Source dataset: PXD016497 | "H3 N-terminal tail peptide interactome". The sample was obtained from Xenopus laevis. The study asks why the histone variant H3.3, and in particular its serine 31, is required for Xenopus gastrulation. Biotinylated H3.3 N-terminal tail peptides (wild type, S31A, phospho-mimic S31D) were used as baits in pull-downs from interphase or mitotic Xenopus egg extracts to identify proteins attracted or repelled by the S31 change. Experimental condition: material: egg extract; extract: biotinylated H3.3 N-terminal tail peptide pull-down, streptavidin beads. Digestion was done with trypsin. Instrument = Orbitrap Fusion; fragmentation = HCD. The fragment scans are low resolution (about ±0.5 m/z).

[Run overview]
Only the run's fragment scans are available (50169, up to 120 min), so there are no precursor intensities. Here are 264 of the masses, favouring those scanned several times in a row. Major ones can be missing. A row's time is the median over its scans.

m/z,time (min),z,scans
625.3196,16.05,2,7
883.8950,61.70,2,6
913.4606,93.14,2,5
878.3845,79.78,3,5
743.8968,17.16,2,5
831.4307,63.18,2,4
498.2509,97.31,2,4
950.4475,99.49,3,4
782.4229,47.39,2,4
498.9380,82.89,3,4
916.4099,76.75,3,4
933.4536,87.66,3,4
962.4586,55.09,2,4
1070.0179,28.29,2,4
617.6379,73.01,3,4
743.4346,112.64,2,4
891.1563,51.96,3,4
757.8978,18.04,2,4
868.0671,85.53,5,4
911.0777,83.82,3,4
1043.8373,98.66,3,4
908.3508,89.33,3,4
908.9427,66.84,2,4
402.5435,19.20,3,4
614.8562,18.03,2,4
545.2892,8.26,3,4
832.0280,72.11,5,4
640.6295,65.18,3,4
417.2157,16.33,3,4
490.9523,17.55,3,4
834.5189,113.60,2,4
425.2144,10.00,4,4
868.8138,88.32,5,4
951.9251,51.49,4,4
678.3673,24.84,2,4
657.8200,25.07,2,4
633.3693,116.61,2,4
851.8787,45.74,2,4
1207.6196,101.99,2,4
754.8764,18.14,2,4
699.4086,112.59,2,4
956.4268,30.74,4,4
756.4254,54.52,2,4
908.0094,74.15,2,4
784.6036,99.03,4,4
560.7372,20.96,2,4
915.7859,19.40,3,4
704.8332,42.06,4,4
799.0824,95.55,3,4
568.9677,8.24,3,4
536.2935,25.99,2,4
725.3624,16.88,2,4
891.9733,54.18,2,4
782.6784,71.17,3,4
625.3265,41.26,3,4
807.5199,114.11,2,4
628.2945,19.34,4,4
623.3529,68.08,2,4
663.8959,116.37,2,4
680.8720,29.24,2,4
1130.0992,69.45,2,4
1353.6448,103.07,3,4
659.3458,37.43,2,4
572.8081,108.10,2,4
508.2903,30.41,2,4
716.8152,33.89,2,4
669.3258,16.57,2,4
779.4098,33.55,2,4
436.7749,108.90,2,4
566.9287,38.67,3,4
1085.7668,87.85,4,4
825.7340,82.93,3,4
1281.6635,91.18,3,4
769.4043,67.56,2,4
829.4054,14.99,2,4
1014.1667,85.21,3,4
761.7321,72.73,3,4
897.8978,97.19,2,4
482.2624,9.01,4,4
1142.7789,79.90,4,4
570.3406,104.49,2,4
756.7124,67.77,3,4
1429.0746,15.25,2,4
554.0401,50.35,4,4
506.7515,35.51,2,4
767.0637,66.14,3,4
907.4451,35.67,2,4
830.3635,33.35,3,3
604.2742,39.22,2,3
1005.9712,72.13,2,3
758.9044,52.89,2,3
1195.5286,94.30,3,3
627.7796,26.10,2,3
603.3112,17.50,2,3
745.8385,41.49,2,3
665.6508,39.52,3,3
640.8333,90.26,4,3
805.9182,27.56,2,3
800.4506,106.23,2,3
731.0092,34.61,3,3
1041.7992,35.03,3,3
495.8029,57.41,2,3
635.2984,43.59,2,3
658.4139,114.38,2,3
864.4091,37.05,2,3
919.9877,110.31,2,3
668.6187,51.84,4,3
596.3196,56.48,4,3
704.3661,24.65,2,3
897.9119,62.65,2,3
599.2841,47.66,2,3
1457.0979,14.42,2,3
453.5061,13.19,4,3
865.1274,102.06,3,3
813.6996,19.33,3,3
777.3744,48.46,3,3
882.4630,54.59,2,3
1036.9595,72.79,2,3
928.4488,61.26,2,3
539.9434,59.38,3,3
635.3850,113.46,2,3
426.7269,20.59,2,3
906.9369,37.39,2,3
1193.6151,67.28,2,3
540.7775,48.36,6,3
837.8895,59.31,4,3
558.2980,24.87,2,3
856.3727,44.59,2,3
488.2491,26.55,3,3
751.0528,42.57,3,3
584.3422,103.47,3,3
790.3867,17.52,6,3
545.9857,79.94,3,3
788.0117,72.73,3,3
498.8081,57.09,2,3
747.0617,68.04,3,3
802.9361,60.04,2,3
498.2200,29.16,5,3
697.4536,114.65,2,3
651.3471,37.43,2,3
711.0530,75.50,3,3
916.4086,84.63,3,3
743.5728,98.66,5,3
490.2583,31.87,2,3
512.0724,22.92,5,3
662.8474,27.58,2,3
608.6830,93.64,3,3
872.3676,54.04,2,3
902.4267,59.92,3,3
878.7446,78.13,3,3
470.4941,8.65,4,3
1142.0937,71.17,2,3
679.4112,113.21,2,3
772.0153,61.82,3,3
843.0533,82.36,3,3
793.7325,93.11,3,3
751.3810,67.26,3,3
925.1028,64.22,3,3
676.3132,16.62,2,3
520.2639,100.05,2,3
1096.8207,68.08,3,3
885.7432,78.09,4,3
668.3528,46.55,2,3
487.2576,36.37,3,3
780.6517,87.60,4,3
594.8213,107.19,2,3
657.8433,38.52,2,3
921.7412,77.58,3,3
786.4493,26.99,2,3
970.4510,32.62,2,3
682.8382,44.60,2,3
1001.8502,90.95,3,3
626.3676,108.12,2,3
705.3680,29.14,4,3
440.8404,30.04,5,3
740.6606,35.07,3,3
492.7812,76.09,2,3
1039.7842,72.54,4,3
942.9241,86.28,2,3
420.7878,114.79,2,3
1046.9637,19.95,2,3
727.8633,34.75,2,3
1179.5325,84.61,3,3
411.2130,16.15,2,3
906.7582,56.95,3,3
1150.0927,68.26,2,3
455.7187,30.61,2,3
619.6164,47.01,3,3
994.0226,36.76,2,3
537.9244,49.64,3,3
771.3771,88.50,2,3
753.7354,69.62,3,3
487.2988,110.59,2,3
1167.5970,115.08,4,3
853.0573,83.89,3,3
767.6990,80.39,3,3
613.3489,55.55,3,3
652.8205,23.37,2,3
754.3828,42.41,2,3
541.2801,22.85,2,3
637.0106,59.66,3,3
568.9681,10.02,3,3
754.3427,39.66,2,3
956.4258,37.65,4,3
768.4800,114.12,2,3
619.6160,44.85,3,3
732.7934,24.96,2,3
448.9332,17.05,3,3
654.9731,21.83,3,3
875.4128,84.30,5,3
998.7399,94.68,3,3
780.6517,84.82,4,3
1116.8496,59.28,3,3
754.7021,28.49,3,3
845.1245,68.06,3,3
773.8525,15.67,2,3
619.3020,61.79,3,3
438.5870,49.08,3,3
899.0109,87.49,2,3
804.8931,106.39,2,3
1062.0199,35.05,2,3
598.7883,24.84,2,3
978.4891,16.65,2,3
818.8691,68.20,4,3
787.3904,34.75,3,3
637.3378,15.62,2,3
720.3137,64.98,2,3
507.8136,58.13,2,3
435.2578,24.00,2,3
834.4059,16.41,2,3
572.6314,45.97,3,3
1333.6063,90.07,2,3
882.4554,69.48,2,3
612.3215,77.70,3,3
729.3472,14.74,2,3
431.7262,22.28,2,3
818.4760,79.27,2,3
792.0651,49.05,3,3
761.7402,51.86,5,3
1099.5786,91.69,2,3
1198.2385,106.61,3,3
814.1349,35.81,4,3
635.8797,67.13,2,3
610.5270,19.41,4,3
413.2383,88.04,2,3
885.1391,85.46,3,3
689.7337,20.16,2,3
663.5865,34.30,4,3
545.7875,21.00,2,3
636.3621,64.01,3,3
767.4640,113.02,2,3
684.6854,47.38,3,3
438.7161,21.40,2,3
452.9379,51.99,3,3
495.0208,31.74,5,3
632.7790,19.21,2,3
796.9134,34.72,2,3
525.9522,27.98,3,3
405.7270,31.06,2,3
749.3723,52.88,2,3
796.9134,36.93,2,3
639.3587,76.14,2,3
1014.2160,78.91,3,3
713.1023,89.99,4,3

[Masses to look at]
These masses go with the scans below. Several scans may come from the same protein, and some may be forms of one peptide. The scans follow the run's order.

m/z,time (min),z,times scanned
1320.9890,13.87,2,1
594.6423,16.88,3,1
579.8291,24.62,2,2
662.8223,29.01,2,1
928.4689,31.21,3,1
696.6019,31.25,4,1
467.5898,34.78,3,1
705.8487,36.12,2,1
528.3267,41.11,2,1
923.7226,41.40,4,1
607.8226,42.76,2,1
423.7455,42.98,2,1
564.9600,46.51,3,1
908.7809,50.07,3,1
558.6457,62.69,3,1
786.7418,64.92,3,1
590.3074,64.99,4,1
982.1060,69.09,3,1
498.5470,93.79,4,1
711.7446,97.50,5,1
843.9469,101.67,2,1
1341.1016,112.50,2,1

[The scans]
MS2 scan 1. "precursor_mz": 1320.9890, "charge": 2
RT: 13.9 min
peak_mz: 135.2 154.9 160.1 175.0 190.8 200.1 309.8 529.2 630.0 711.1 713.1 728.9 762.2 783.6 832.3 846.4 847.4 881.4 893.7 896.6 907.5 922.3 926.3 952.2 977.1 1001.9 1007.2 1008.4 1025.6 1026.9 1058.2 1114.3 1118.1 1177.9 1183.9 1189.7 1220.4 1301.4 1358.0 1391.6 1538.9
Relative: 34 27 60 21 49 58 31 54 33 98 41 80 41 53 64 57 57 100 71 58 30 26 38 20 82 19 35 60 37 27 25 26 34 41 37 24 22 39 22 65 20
First choice: none found

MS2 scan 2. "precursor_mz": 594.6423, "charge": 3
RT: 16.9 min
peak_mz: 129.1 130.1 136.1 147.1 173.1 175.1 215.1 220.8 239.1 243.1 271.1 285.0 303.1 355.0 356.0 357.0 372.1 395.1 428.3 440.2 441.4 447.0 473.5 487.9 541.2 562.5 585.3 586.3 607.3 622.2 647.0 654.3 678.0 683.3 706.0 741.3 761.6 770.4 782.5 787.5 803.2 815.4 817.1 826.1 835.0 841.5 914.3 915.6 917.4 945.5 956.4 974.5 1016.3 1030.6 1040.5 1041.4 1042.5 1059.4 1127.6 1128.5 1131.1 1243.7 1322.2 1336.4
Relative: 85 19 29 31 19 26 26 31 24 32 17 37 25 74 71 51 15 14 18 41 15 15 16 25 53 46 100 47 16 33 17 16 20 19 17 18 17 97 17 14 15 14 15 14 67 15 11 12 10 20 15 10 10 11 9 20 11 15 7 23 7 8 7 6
First choice: LEEERLAAESITHGAR
Est. probability: 99%
Ions assigned: 175.1 [y1]; 215.1 [a2]; 220.8 [y4^2]; 243.1 [b2]; 271.1 [y5^2]; 303.1 [y3]; 372.1 [b3]; 440.2 [y4]; 541.2 [y5]; 654.3 [y6]; 706.0 [y13^2]; 741.3 [y7]; 770.4 [b6 or y14^2]; 826.1 [y15-H2O^2]; 835.0 [y15^2]; 841.5 [b7]; 1041.4 [b9]; 1042.5 [b9+i]; 1128.5 [b10]

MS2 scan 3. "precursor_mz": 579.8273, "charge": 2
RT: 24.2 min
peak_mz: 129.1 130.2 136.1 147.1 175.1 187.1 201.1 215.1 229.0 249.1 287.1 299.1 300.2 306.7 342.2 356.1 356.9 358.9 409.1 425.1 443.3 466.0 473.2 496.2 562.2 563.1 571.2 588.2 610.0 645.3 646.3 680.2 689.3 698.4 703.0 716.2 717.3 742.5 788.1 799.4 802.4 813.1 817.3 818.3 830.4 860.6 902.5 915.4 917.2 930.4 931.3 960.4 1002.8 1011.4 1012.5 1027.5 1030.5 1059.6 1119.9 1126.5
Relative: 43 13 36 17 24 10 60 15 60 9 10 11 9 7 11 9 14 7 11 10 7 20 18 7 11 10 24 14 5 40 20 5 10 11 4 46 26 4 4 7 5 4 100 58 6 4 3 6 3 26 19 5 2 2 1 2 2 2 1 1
First choice: DLITAGDAVRK
Est. probability: 99%
Ions assigned: 129.1 [y1-H2O]; 147.1 [y1]; 201.1 [a2]; 229.0 [b2]; 342.2 [b3]; 409.1 [y8^2]; 425.1 [b4-H2O]; 443.3 [b4]; 466.0 [y9^2]; 473.2 [y4]; 496.2 [b5-H2O]; 588.2 [y5]; 645.3 [y6]; 646.3 [y6+i]; 698.4 [y7-H2O]; 716.2 [y7]; 717.3 [y7+i]; 799.4 [y8-H2O]; 817.3 [y8]; 818.3 [y8+i]; 930.4 [y9]; 931.3 [y9+i]

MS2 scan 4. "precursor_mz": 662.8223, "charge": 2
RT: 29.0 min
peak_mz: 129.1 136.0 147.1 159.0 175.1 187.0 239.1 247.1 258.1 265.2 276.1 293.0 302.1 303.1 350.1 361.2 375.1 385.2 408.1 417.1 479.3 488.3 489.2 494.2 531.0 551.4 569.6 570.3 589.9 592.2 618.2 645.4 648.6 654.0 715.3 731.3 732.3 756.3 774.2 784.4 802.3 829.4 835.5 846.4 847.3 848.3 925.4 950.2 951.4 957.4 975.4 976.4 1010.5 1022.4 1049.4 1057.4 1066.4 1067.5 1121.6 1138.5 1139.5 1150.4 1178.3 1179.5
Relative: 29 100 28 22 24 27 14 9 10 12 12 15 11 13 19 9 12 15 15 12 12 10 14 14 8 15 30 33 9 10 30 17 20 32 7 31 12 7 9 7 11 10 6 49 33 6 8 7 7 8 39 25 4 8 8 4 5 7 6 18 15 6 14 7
First choice: GEYEDLSRVEK
Est. probability: 99%
Ions assigned: 129.1 [y1-H2O]; 136.0 [imm(Y)]; 147.1 [y1]; 159.0 [a2]; 187.0 [b2]; 258.1 [y2-H2O]; 276.1 [y2]; 350.1 [b3]; 375.1 [y3]; 488.3 [y8^2]; 570.3 [y9^2]; 618.2 [y5]; 654.0 [p-H2O^2]; 731.3 [y6]; 732.3 [y6+i]; 829.4 [y7-NH3]; 846.4 [y7]; 847.3 [y7+i]; 950.2 [b8]; 957.4 [y8-H2O]; 975.4 [y8]; 976.4 [y8+i]; 1049.4 [b9]; 1121.6 [y9-NH3]; 1138.5 [y9]; 1139.5 [y9+i]; 1150.4 [a10]; 1178.3 [b10]; 1179.5 [b10+i]

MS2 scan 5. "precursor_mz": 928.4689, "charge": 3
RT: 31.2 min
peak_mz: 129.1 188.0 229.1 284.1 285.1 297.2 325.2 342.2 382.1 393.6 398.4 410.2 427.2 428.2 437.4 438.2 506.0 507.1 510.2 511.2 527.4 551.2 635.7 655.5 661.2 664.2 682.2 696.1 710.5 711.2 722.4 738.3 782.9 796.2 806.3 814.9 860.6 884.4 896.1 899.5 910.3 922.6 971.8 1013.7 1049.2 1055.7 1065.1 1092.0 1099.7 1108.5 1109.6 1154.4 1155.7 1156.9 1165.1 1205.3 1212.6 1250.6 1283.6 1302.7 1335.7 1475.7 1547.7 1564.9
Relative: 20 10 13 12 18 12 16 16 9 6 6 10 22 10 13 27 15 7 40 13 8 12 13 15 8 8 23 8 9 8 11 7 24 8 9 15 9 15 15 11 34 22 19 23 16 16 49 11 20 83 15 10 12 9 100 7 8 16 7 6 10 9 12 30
First choice: LGNGLLSGEYSKPALEKDNDTAPEHK
Est. probability: 99%
Ions assigned: 129.1 [y1-H2O]; 284.1 [y2]; 285.1 [b3]; 325.2 [b4-NH3]; 342.2 [b4]; 427.2 [a5]; 438.2 [b5-NH3]; 510.2 [y4]; 511.2 [y4+i]; 655.5 [b7]; 664.2 [y6-H2O]; 682.2 [y6]; 710.5 [y19^3]; 782.9 [y14^2]; 806.3 [b16-H2O^2]; 814.9 [y22^3]; 922.6 [p-H2O^3]; 971.8 [y17^2]; 1065.1 [y19^2]; 1099.7 [y20-H2O^2]; 1108.5 [y20^2]; 1154.4 [y10]; 1165.1 [y21^2]; 1212.6 [y22-H2O^2]; 1283.6 [y11]; 1335.7 [y25^2]; 1547.7 [y14-NH3]; 1564.9 [y14]

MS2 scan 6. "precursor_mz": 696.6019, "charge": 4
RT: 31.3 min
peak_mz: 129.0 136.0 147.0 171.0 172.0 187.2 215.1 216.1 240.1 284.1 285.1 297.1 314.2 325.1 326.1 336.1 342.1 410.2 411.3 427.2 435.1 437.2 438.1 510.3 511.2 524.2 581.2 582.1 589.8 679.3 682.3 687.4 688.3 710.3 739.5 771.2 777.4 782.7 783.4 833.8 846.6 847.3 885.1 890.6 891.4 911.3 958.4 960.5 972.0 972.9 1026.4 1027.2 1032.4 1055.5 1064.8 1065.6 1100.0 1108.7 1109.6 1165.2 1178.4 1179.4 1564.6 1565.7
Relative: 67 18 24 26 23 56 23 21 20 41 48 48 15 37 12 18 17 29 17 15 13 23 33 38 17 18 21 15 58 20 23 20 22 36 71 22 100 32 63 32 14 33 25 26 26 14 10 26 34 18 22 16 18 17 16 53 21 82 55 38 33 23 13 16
The same neutral mass as scan 5, in a different charge state and at about the same time. Shared peaks include scan 5's y6, y14, y14^2, y17^2, y19^2, y19^3, y20^2 and y21^2.
First choice: LGNGLLSGEYSKPALEKDNDTAPEHK
Est. probability: 99%
Ions assigned: 129.0 [y1-H2O]; 136.0 [imm(Y)]; 147.0 [y1]; 171.0 [b2]; 284.1 [y2]; 285.1 [b3]; 314.2 [a4]; 325.1 [b4-NH3]; 342.1 [b4]; 427.2 [a5]; 437.2 [b5-H2O]; 438.1 [b5-NH3]; 510.3 [y4]; 511.2 [y4+i]; 581.2 [y5]; 682.3 [y6]; 710.3 [y19^3]; 739.5 [y20^3]; 777.4 [y21^3]; 782.7 [y14^2]; 833.8 [y23^3]; 847.3 [y15^2]; 890.6 [y16^2]; 911.3 [y8]; 972.0 [y17^2]; 1026.4 [y9]; 1027.2 [y9+i]; 1064.8 [y19^2]; 1108.7 [y20^2]; 1165.2 [y21^2]; 1564.6 [y14]

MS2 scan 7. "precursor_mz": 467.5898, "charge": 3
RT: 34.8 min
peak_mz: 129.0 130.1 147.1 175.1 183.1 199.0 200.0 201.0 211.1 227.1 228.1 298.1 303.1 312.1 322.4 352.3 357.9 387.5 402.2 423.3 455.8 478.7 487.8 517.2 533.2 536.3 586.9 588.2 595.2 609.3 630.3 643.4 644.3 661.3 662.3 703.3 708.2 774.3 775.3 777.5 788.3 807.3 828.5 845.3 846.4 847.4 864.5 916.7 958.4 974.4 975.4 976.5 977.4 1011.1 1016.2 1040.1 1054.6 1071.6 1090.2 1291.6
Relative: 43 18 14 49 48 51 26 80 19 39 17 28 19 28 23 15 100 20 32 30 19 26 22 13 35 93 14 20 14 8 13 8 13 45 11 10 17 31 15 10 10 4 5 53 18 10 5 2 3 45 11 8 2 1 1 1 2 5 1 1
First choice: EVTPEALQMVKR
Est. probability: 99%
Ions assigned: 175.1 [y1]; 201.0 [a2]; 211.1 [b2-H2O]; 303.1 [y2]; 312.1 [b3-H2O]; 357.9 [y9^3]; 387.5 [y6^2]; 402.2 [y3]; 423.3 [y7^2]; 478.7 [y8-H2O^2]; 487.8 [y8^2]; 533.2 [y4]; 536.3 [y9^2]; 586.9 [y10^2]; 643.4 [y5-H2O]; 644.3 [y5-NH3]; 661.3 [y5]; 662.3 [y5+i]; 774.3 [y6]; 775.3 [y6+i]; 828.5 [y7-NH3]; 845.3 [y7]; 846.4 [y7+i]; 974.4 [y8]; 975.4 [y8+i]; 1071.6 [y9]

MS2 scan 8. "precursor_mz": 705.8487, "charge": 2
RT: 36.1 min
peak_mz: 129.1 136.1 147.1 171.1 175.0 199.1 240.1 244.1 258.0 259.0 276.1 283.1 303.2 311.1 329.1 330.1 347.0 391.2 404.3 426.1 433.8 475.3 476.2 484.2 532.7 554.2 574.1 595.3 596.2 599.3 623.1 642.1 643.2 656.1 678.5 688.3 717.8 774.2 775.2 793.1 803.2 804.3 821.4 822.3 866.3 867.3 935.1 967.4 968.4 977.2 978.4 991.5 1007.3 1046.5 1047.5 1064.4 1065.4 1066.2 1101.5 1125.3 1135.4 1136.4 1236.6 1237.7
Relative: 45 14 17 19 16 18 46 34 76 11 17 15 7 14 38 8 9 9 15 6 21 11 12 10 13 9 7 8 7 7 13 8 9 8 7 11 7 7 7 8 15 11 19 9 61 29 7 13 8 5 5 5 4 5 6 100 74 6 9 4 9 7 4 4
First choice: SSTAPTPNTYFPK
Est. probability: 99%
Ions assigned: 129.1 [y1-H2O]; 136.1 [imm(Y)]; 147.1 [y1]; 175.0 [b2]; 244.1 [y2]; 258.0 [b3-H2O]; 276.1 [b3]; 329.1 [b4-H2O]; 347.0 [b4]; 391.2 [y3]; 426.1 [b5-H2O]; 433.8 [y7^2]; 475.3 [y8-H2O^2]; 484.2 [y8^2]; 532.7 [y9^2]; 554.2 [y4]; 642.1 [b7]; 866.3 [y7]; 867.3 [y7+i]; 967.4 [y8]; 968.4 [y8+i]; 1046.5 [y9-H2O]; 1047.5 [y9-NH3]; 1064.4 [y9]; 1065.4 [y9+i]; 1135.4 [y10]; 1136.4 [y10+i]; 1236.6 [y11]; 1237.7 [y11+i]

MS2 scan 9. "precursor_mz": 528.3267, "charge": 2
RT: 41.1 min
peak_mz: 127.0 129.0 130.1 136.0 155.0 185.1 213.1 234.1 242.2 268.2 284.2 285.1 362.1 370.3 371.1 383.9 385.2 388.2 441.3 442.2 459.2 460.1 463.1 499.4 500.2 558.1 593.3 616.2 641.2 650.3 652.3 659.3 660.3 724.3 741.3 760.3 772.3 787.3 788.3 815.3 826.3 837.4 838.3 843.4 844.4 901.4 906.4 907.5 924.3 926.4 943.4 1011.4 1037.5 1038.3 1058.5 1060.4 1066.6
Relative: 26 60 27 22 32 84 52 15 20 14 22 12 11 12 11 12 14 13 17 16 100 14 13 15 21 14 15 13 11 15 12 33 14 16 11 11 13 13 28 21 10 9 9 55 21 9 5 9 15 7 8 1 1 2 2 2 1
First choice: LVALTVPNTK
Est. probability: 99%
Ions assigned: 129.0 [y1-H2O]; 185.1 [a2]; 213.1 [b2]; 284.2 [b3]; 362.1 [y3]; 459.2 [y4]; 460.1 [y4+i]; 558.1 [y5]; 659.3 [y6]; 660.3 [y6+i]; 772.3 [y7]; 826.3 [y8-NH3]; 843.4 [y8]; 844.4 [y8+i]

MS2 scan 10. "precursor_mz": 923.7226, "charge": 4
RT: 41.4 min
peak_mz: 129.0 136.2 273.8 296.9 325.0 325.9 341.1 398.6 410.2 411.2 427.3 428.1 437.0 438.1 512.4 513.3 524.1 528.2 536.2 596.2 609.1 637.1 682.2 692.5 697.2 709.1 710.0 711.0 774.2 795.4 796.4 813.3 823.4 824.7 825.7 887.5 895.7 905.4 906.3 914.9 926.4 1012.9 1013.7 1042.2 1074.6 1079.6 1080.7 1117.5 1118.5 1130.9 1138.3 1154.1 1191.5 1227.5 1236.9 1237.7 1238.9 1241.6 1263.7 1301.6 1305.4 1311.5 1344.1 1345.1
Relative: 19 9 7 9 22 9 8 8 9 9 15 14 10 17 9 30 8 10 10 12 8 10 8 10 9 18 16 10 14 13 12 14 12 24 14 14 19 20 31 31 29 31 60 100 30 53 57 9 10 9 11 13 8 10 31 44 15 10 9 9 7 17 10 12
First choice: LGNGLLSGEYSKPALEKDNDTAPEHKGLQDGIAPR isolated at M+1
Est. probability: 55%
Also possible: LGN[Deamidated]GLLSGEYSKPALEKDNDTAPEHKGLQDGIAPR (10%); LGNGLLSGEYSKPALEKDN[Deamidated]DTAPEHKGLQDGIAPR (5%)
Ions assigned (top candidate): 136.2 [imm(Y)]; 427.3 [a5]; 513.3 [y5]; 795.4 [y15^2]; 823.4 [b9-H2O]; 926.4 [y9]; 1012.9 [y28^3]; 1042.2 [y29^3]; 1079.6 [y30^3 or b31^3]; 1191.5 [y11]; 1236.9 [y23^2]; 1241.6 [b24-H2O^2]; 1344.1 [y25^2]

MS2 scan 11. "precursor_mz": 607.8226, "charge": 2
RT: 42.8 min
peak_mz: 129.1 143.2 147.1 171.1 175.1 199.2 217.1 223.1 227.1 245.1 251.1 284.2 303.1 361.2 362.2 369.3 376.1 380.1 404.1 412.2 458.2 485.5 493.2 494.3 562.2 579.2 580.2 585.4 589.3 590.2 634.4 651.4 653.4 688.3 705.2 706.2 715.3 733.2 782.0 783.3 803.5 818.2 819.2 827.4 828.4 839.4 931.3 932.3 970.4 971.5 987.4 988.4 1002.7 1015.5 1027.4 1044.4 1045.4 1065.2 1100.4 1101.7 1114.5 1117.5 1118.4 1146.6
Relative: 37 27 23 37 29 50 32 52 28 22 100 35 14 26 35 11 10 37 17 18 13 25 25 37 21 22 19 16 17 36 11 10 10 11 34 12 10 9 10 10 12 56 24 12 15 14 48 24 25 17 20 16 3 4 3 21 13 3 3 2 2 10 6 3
First choice: AVLILDNDGER
Est. probability: 99%
Ions assigned: 143.2 [a2]; 171.1 [b2]; 175.1 [y1]; 284.2 [b3]; 361.2 [y3]; 369.3 [a4]; 458.2 [y4-H2O]; 590.2 [y5]; 705.2 [y6]; 706.2 [y6+i]; 818.2 [y7]; 819.2 [y7+i]; 931.3 [y8]; 932.3 [y8+i]; 1027.4 [y9-NH3]; 1044.4 [y9]; 1045.4 [y9+i]

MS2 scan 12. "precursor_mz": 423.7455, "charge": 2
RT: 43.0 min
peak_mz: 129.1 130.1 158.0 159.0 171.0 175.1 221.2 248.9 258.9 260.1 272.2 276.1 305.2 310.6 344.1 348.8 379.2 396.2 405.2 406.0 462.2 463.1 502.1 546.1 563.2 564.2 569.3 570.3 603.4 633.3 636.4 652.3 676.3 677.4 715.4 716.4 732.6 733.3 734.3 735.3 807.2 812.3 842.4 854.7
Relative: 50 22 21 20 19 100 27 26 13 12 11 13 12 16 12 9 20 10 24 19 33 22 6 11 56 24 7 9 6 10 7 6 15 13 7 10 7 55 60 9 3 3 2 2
First choice: LGLTWTR
Est. probability: 99%
Ions assigned: 158.0 [y1-NH3]; 159.0 [imm(W)]; 171.0 [b2]; 175.1 [y1]; 276.1 [y2]; 462.2 [y3]; 546.1 [y4-NH3]; 563.2 [y4]; 564.2 [y4+i]; 676.3 [y5]; 715.4 [y6-H2O]; 733.3 [y6]

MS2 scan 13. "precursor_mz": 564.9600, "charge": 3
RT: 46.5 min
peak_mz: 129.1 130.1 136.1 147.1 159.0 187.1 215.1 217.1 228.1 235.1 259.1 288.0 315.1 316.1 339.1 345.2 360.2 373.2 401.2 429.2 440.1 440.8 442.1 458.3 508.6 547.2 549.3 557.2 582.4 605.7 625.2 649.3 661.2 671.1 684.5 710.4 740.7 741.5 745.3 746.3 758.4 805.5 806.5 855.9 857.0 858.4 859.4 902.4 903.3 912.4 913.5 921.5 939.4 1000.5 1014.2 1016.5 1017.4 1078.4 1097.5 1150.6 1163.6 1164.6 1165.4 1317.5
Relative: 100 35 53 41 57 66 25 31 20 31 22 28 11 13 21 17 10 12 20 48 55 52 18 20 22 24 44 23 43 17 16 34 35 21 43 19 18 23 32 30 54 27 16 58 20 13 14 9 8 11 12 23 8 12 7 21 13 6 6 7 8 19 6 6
First choice: TGEEIFGTIGMKPNAK
Est. probability: 99%
Ions assigned: 129.1 [y1-H2O]; 147.1 [y1]; 159.0 [b2]; 215.1 [y4^2]; 288.0 [b3]; 315.1 [y3-NH3]; 373.2 [y7^2]; 429.2 [y4]; 508.6 [y10^2]; 557.2 [y5]; 582.4 [y11^2]; 745.3 [y7]; 858.4 [y8]; 1016.5 [y10]; 1017.4 [y10+i]; 1163.6 [y11]

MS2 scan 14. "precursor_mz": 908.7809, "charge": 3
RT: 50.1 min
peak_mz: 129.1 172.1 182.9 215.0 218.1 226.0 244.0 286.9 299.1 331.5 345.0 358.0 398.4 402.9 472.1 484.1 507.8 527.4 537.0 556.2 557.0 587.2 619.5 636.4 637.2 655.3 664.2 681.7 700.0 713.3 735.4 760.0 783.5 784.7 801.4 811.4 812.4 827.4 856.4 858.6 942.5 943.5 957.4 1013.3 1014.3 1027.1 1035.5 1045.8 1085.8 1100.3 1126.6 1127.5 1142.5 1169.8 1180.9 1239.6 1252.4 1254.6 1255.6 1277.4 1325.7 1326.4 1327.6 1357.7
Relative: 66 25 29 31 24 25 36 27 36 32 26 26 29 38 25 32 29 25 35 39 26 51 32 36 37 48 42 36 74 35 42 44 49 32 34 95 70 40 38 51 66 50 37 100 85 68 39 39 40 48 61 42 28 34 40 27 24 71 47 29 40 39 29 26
First choice: KENALVQMADGNQAQLAMSHLNGQR
Est. probability: 99%
Ions assigned: 472.1 [y8^2]; 556.2 [b5]; 587.2 [y5]; 636.4 [b12^2]; 655.3 [b6]; 783.5 [b7]; 784.7 [b7+i]; 811.4 [y7]; 856.4 [b16^2]; 942.5 [y8]; 943.5 [y8+i]; 957.4 [b18^2]; 1035.5 [y19^2]; 1126.6 [y10]; 1127.5 [y10+i]; 1254.6 [y11]; 1255.6 [y11+i]; 1325.7 [y12]

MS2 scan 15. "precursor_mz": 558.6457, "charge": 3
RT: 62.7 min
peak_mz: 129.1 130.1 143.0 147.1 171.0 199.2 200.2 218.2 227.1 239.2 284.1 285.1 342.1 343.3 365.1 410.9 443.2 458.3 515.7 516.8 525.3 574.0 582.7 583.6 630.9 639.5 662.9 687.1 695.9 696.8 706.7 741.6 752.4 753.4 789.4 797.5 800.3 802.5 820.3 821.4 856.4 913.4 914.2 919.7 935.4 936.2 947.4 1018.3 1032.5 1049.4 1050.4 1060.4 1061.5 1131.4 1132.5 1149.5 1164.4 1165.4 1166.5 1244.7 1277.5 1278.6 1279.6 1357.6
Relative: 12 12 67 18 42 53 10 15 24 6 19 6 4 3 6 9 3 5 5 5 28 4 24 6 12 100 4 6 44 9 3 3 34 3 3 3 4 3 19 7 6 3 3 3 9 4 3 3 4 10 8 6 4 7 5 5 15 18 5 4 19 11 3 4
Relative to scan 11, the neutral mass is about 459.28 Da heavier. The peaks in common include scan 11's b2 and b3. Moved by the same mass: that scan's y3 to 820.3 (y7 here), y5 to 1049.4 (y9 here), y6 to 1164.4 (y10 here), y7 to 1277.5 (y11 here).
First choice: AVLILDNDGERLFAK
Est. probability: 99%
Ions assigned: 143.0 [a2]; 147.1 [y1]; 171.0 [b2]; 199.2 [b4^2]; 218.2 [y2]; 284.1 [b3]; 365.1 [y3]; 410.9 [y7^2]; 525.3 [y9^2]; 582.7 [y10^2]; 639.5 [y11^2]; 695.9 [y12^2]; 752.4 [y13^2]; 820.3 [y7]; 821.4 [y7+i]; 935.4 [y8]; 936.2 [y8+i]; 1049.4 [y9]; 1050.4 [y9+i]; 1164.4 [y10]; 1277.5 [y11]; 1278.6 [y11+i]

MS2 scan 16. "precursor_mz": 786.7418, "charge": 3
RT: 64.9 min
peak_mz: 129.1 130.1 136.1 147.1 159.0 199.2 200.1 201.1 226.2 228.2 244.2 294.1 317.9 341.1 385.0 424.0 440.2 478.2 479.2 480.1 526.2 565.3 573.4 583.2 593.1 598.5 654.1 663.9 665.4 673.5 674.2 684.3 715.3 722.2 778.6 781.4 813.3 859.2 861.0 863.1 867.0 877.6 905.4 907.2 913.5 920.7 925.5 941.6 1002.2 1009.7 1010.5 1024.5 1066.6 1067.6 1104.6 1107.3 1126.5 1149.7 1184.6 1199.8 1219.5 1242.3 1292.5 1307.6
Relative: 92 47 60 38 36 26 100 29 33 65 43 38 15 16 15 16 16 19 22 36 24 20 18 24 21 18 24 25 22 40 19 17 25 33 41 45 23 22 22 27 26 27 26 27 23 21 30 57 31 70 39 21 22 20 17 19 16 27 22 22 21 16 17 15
First choice: NIIHGSDSVESANKEIALWFK
Est. probability: 99%
Ions assigned: 129.1 [y1-H2O]; 147.1 [y1]; 159.0 [imm(W)]; 200.1 [a2]; 228.2 [b2]; 294.1 [y2]; 341.1 [b3]; 478.2 [b4]; 480.1 [y3]; 593.1 [y4]; 654.1 [y11^2 or b13-H2O^2]; 673.5 [y18^3]; 905.4 [b9-H2O]; 1009.7 [y18^2]

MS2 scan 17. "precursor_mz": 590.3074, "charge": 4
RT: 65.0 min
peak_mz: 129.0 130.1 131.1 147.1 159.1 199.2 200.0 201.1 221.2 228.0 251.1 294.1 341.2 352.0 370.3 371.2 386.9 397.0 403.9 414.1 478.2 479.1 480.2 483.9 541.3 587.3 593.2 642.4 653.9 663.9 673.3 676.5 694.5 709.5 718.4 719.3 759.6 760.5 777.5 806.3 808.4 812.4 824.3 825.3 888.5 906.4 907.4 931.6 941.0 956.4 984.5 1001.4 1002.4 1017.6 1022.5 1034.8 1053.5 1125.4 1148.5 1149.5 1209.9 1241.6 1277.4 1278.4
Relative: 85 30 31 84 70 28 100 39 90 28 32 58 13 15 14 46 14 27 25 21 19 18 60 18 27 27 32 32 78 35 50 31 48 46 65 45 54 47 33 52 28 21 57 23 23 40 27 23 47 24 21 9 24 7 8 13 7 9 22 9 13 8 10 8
Same neutral mass as scan 16, at another charge and at about the same time. Shared peaks include scan 16's b2, b3, b4, y1, y2, y3, y4 and y18^3.
First choice: NIIHGSDSVESANKEIALWFK
Est. probability: 99%
Ions assigned: 129.0 [y1-H2O]; 147.1 [y1]; 159.1 [imm(W)]; 200.0 [a2]; 228.0 [b2]; 294.1 [y2]; 341.2 [b3]; 478.2 [b4]; 480.2 [y3]; 541.3 [y14^3]; 593.2 [y4]; 653.9 [y11^2]; 673.3 [y18^3]; 718.4 [y12^2]; 777.5 [y6]; 806.3 [b8-H2O]; 824.3 [b8]; 825.3 [b8+i]; 888.5 [y7-H2O]; 906.4 [y7]; 907.4 [y7+i]; 941.0 [y17^2]; 1017.6 [y8-NH3]; 1148.5 [y9]; 1149.5 [y9+i]

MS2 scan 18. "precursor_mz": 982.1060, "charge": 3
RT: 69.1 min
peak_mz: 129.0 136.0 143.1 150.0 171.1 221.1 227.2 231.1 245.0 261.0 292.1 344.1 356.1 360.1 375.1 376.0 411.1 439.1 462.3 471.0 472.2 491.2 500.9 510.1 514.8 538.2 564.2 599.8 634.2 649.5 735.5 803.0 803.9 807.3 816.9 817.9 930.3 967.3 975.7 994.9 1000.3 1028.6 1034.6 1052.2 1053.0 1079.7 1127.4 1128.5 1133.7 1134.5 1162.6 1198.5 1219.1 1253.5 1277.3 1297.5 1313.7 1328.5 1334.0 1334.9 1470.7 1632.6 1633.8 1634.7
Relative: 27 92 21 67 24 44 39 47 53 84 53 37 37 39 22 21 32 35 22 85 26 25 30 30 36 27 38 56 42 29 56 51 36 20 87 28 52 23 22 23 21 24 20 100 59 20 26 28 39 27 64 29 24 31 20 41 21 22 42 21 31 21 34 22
First choice: YGAFVKPQHVAVGDYPEEDYGLDDEM
Est. probability: 99%
Ions assigned: 136.0 [imm(Y)]; 150.0 [y1]; 221.1 [b2]; 292.1 [b3]; 439.1 [b4]; 514.8 [b9^2]; 538.2 [b5]; 564.2 [b10^2]; 599.8 [b11^2]; 649.5 [b12^2]; 735.5 [b14^2]; 803.0 [y21^3]; 816.9 [b15^2]; 930.3 [b17^2]; 994.9 [b18^2]; 1028.6 [b9]; 1052.2 [b19^2]; 1127.4 [b10]; 1133.7 [b20^2]; 1198.5 [b11]; 1219.1 [b22^2]; 1253.5 [y22^2]; 1297.5 [b12]; 1334.0 [b24^2]; 1632.6 [b15]

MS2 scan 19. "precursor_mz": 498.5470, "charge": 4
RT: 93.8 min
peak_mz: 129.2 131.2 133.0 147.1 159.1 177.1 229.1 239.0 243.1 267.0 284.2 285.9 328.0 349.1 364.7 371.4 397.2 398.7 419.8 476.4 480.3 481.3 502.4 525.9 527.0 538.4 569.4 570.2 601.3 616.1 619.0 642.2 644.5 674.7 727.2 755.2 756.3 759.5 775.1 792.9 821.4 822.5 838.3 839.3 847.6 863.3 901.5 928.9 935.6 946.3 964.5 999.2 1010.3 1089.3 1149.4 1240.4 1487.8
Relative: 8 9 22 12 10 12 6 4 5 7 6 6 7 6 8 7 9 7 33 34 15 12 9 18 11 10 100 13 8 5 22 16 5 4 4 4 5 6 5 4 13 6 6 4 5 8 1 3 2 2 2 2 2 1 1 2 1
First choice: [Acetyl]-ADVKDALVSVLPTIRVPR
Est. probability: 99%
Ions assigned: 229.1 [b2]; 285.9 [b5^2]; 328.0 [b3]; 419.8 [y7^2]; 476.4 [y8^2]; 525.9 [y9^2]; 569.4 [y10^2]; 619.0 [y11^2]; 642.2 [b6]; 727.2 [a7]; 755.2 [b7]; 759.5 [y14-H2O^2]; 821.4 [y7-NH3]; 822.5 [y7-NH3+i]; 838.3 [y7]

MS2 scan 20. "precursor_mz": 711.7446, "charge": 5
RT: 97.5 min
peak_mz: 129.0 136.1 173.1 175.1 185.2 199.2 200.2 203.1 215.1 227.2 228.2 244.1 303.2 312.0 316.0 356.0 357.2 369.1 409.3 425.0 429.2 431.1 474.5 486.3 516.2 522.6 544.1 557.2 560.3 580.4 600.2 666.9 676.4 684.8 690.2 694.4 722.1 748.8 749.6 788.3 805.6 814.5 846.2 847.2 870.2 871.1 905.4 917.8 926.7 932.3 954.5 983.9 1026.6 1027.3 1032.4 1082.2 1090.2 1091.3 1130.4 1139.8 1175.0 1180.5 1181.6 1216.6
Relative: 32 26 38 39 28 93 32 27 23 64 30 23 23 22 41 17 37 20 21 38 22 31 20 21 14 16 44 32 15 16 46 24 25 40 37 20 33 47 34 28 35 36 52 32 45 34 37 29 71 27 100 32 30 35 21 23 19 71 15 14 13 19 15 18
First choice: MALIQMGSVEEAIESLIELHNHDMGENHHLR isolated at M+1
Est. probability: 70%
Also possible: MALIQMGSVEEAIESLIELHN[Deamidated]HDMGENHHLR (5%)
A deamidated peptide is hard to tell from a heavier isotope of the unmodified one.
Ions assigned (top candidate): 175.1 [y1]; 203.1 [b2]; 215.1 [b4^2]; 316.0 [b3]; 425.0 [y3]; 429.2 [b4]; 557.2 [b5]; 676.4 [y5]; 684.8 [y17^3]; 748.8 [y12^2]; 788.3 [y6-NH3]; 805.6 [y6 or y13^2]; 926.7 [y15^2]; 1026.6 [y17^2]; 1032.4 [a10]; 1082.2 [y18-H2O^2]; 1091.3 [y18^2]

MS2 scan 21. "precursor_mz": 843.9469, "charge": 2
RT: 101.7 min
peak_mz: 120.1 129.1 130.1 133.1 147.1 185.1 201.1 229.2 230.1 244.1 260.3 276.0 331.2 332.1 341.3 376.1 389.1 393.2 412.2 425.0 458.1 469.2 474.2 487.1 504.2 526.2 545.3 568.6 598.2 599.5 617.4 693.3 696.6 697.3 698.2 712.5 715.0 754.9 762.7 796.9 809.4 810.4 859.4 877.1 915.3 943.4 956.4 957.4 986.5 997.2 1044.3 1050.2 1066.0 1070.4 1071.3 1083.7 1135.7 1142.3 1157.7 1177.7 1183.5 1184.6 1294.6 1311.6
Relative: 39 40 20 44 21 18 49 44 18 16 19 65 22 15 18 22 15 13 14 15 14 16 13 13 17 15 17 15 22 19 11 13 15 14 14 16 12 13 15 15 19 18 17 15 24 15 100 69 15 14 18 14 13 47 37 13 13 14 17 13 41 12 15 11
First choice: DLFQLNPNAEWVIK
Est. probability: 99%
Ions assigned: 120.1 [imm(F)]; 129.1 [y1-H2O]; 147.1 [y1]; 201.1 [a2]; 229.2 [b2]; 260.3 [y2]; 341.3 [y3-H2O]; 376.1 [b3]; 487.1 [b4-NH3]; 504.2 [b4]; 545.3 [y4]; 617.4 [b5]; 859.4 [y7]; 956.4 [y8]; 957.4 [y8+i]; 1070.4 [y9]; 1071.3 [y9+i]; 1142.3 [b10]; 1183.5 [y10]; 1184.6 [y10+i]; 1294.6 [y11-NH3]; 1311.6 [y11]

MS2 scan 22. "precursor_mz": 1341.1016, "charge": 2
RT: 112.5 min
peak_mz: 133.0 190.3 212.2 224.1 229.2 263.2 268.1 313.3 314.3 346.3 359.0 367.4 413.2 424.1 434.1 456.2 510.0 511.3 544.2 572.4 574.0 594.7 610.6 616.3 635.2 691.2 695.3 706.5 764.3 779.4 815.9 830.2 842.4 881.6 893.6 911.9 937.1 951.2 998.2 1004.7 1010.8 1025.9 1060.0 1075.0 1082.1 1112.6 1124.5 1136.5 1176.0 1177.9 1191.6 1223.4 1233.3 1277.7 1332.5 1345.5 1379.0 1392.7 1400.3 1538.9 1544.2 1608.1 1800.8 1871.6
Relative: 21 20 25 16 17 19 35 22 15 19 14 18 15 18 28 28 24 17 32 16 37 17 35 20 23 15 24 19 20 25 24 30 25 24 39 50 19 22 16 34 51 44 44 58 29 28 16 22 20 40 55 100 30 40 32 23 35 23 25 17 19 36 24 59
First choice: unassigned

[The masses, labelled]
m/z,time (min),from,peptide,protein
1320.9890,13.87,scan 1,unknown,-
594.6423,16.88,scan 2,LEEERLAAESITHGAR,tbcb.S
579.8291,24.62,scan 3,DLITAGDAVRK,Phosphoribosylaminoimidazole carboxylase (A0A974DX35)
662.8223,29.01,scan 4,GEYEDLSRVEK,tbcb.S
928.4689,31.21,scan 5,LGNGLLSGEYSKPALEKDNDTAPEHK,usp5.S
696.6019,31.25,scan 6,LGNGLLSGEYSKPALEKDNDTAPEHK,usp5.S
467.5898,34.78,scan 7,EVTPEALQMVKR,Phosphoribosylaminoimidazole carboxylase (A0A974DX35)
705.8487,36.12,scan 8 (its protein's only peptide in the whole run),SSTAPTPNTYFPK,plaa.L (rests on one peptide)
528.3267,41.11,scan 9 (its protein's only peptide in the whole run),LVALTVPNTK,kntc1.L (rests on one peptide)
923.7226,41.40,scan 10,LGNGLLSGEYSKPALEKDNDTAPEHKGLQDGIAPR isolated at M+1 (uncertain),"usp5.S, if the peptide is right"
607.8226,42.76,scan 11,AVLILDNDGER,Copz1
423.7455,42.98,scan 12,LGLTWTR,trmt12.L
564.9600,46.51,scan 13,TGEEIFGTIGMKPNAK,prmt1-a
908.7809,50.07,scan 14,KENALVQMADGNQAQLAMSHLNGQR,a variant or close relative of ptbp1.S
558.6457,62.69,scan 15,AVLILDNDGERLFAK,Copz1
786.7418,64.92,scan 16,NIIHGSDSVESANKEIALWFK,Nucleoside diphosphate kinase A1 (P70010)
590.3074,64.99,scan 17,NIIHGSDSVESANKEIALWFK,Nucleoside diphosphate kinase A1 (P70010)
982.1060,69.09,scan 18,YGAFVKPQHVAVGDYPEEDYGLDDEM,tbcb.S
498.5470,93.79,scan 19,[Acetyl]-ADVKDALVSVLPTIRVPR,usp5.S
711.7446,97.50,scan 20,MALIQMGSVEEAIESLIELHNHDMGENHHLR isolated at M+1 (uncertain),"ptbp1.S, if the peptide is right"
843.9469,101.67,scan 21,DLFQLNPNAEWVIK,arhgap18.L
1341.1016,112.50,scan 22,unknown,-

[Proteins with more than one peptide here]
- Scans 2, 4 and 18: 3 peptides of MGC132396 protein (tbcb.S, Q3KPK1). These scans cover residues 97-107, 150-165 and 221-246 of its 246 residues.
- Scans 3 and 7: 2 peptides of Phosphoribosylaminoimidazole carboxylase (XELAEV_18005305mg, A0A974DX35). These scans cover residues 595-605 and 794-805 of its 983 residues.
- Scans 5, 6 and 19: 2 peptides of Ubiquitin carboxyl-terminal hydrolase (usp5.S, A0A8J0T4P2). These scans cover residues 2-19 and 379-404 of its 855 residues. Scan 10 may belong here too.
- Scans 11 and 15: 2 peptides of Coatomer subunit zeta (Copz1, Q801P3). These scans cover residues 25-39 of its 187 residues.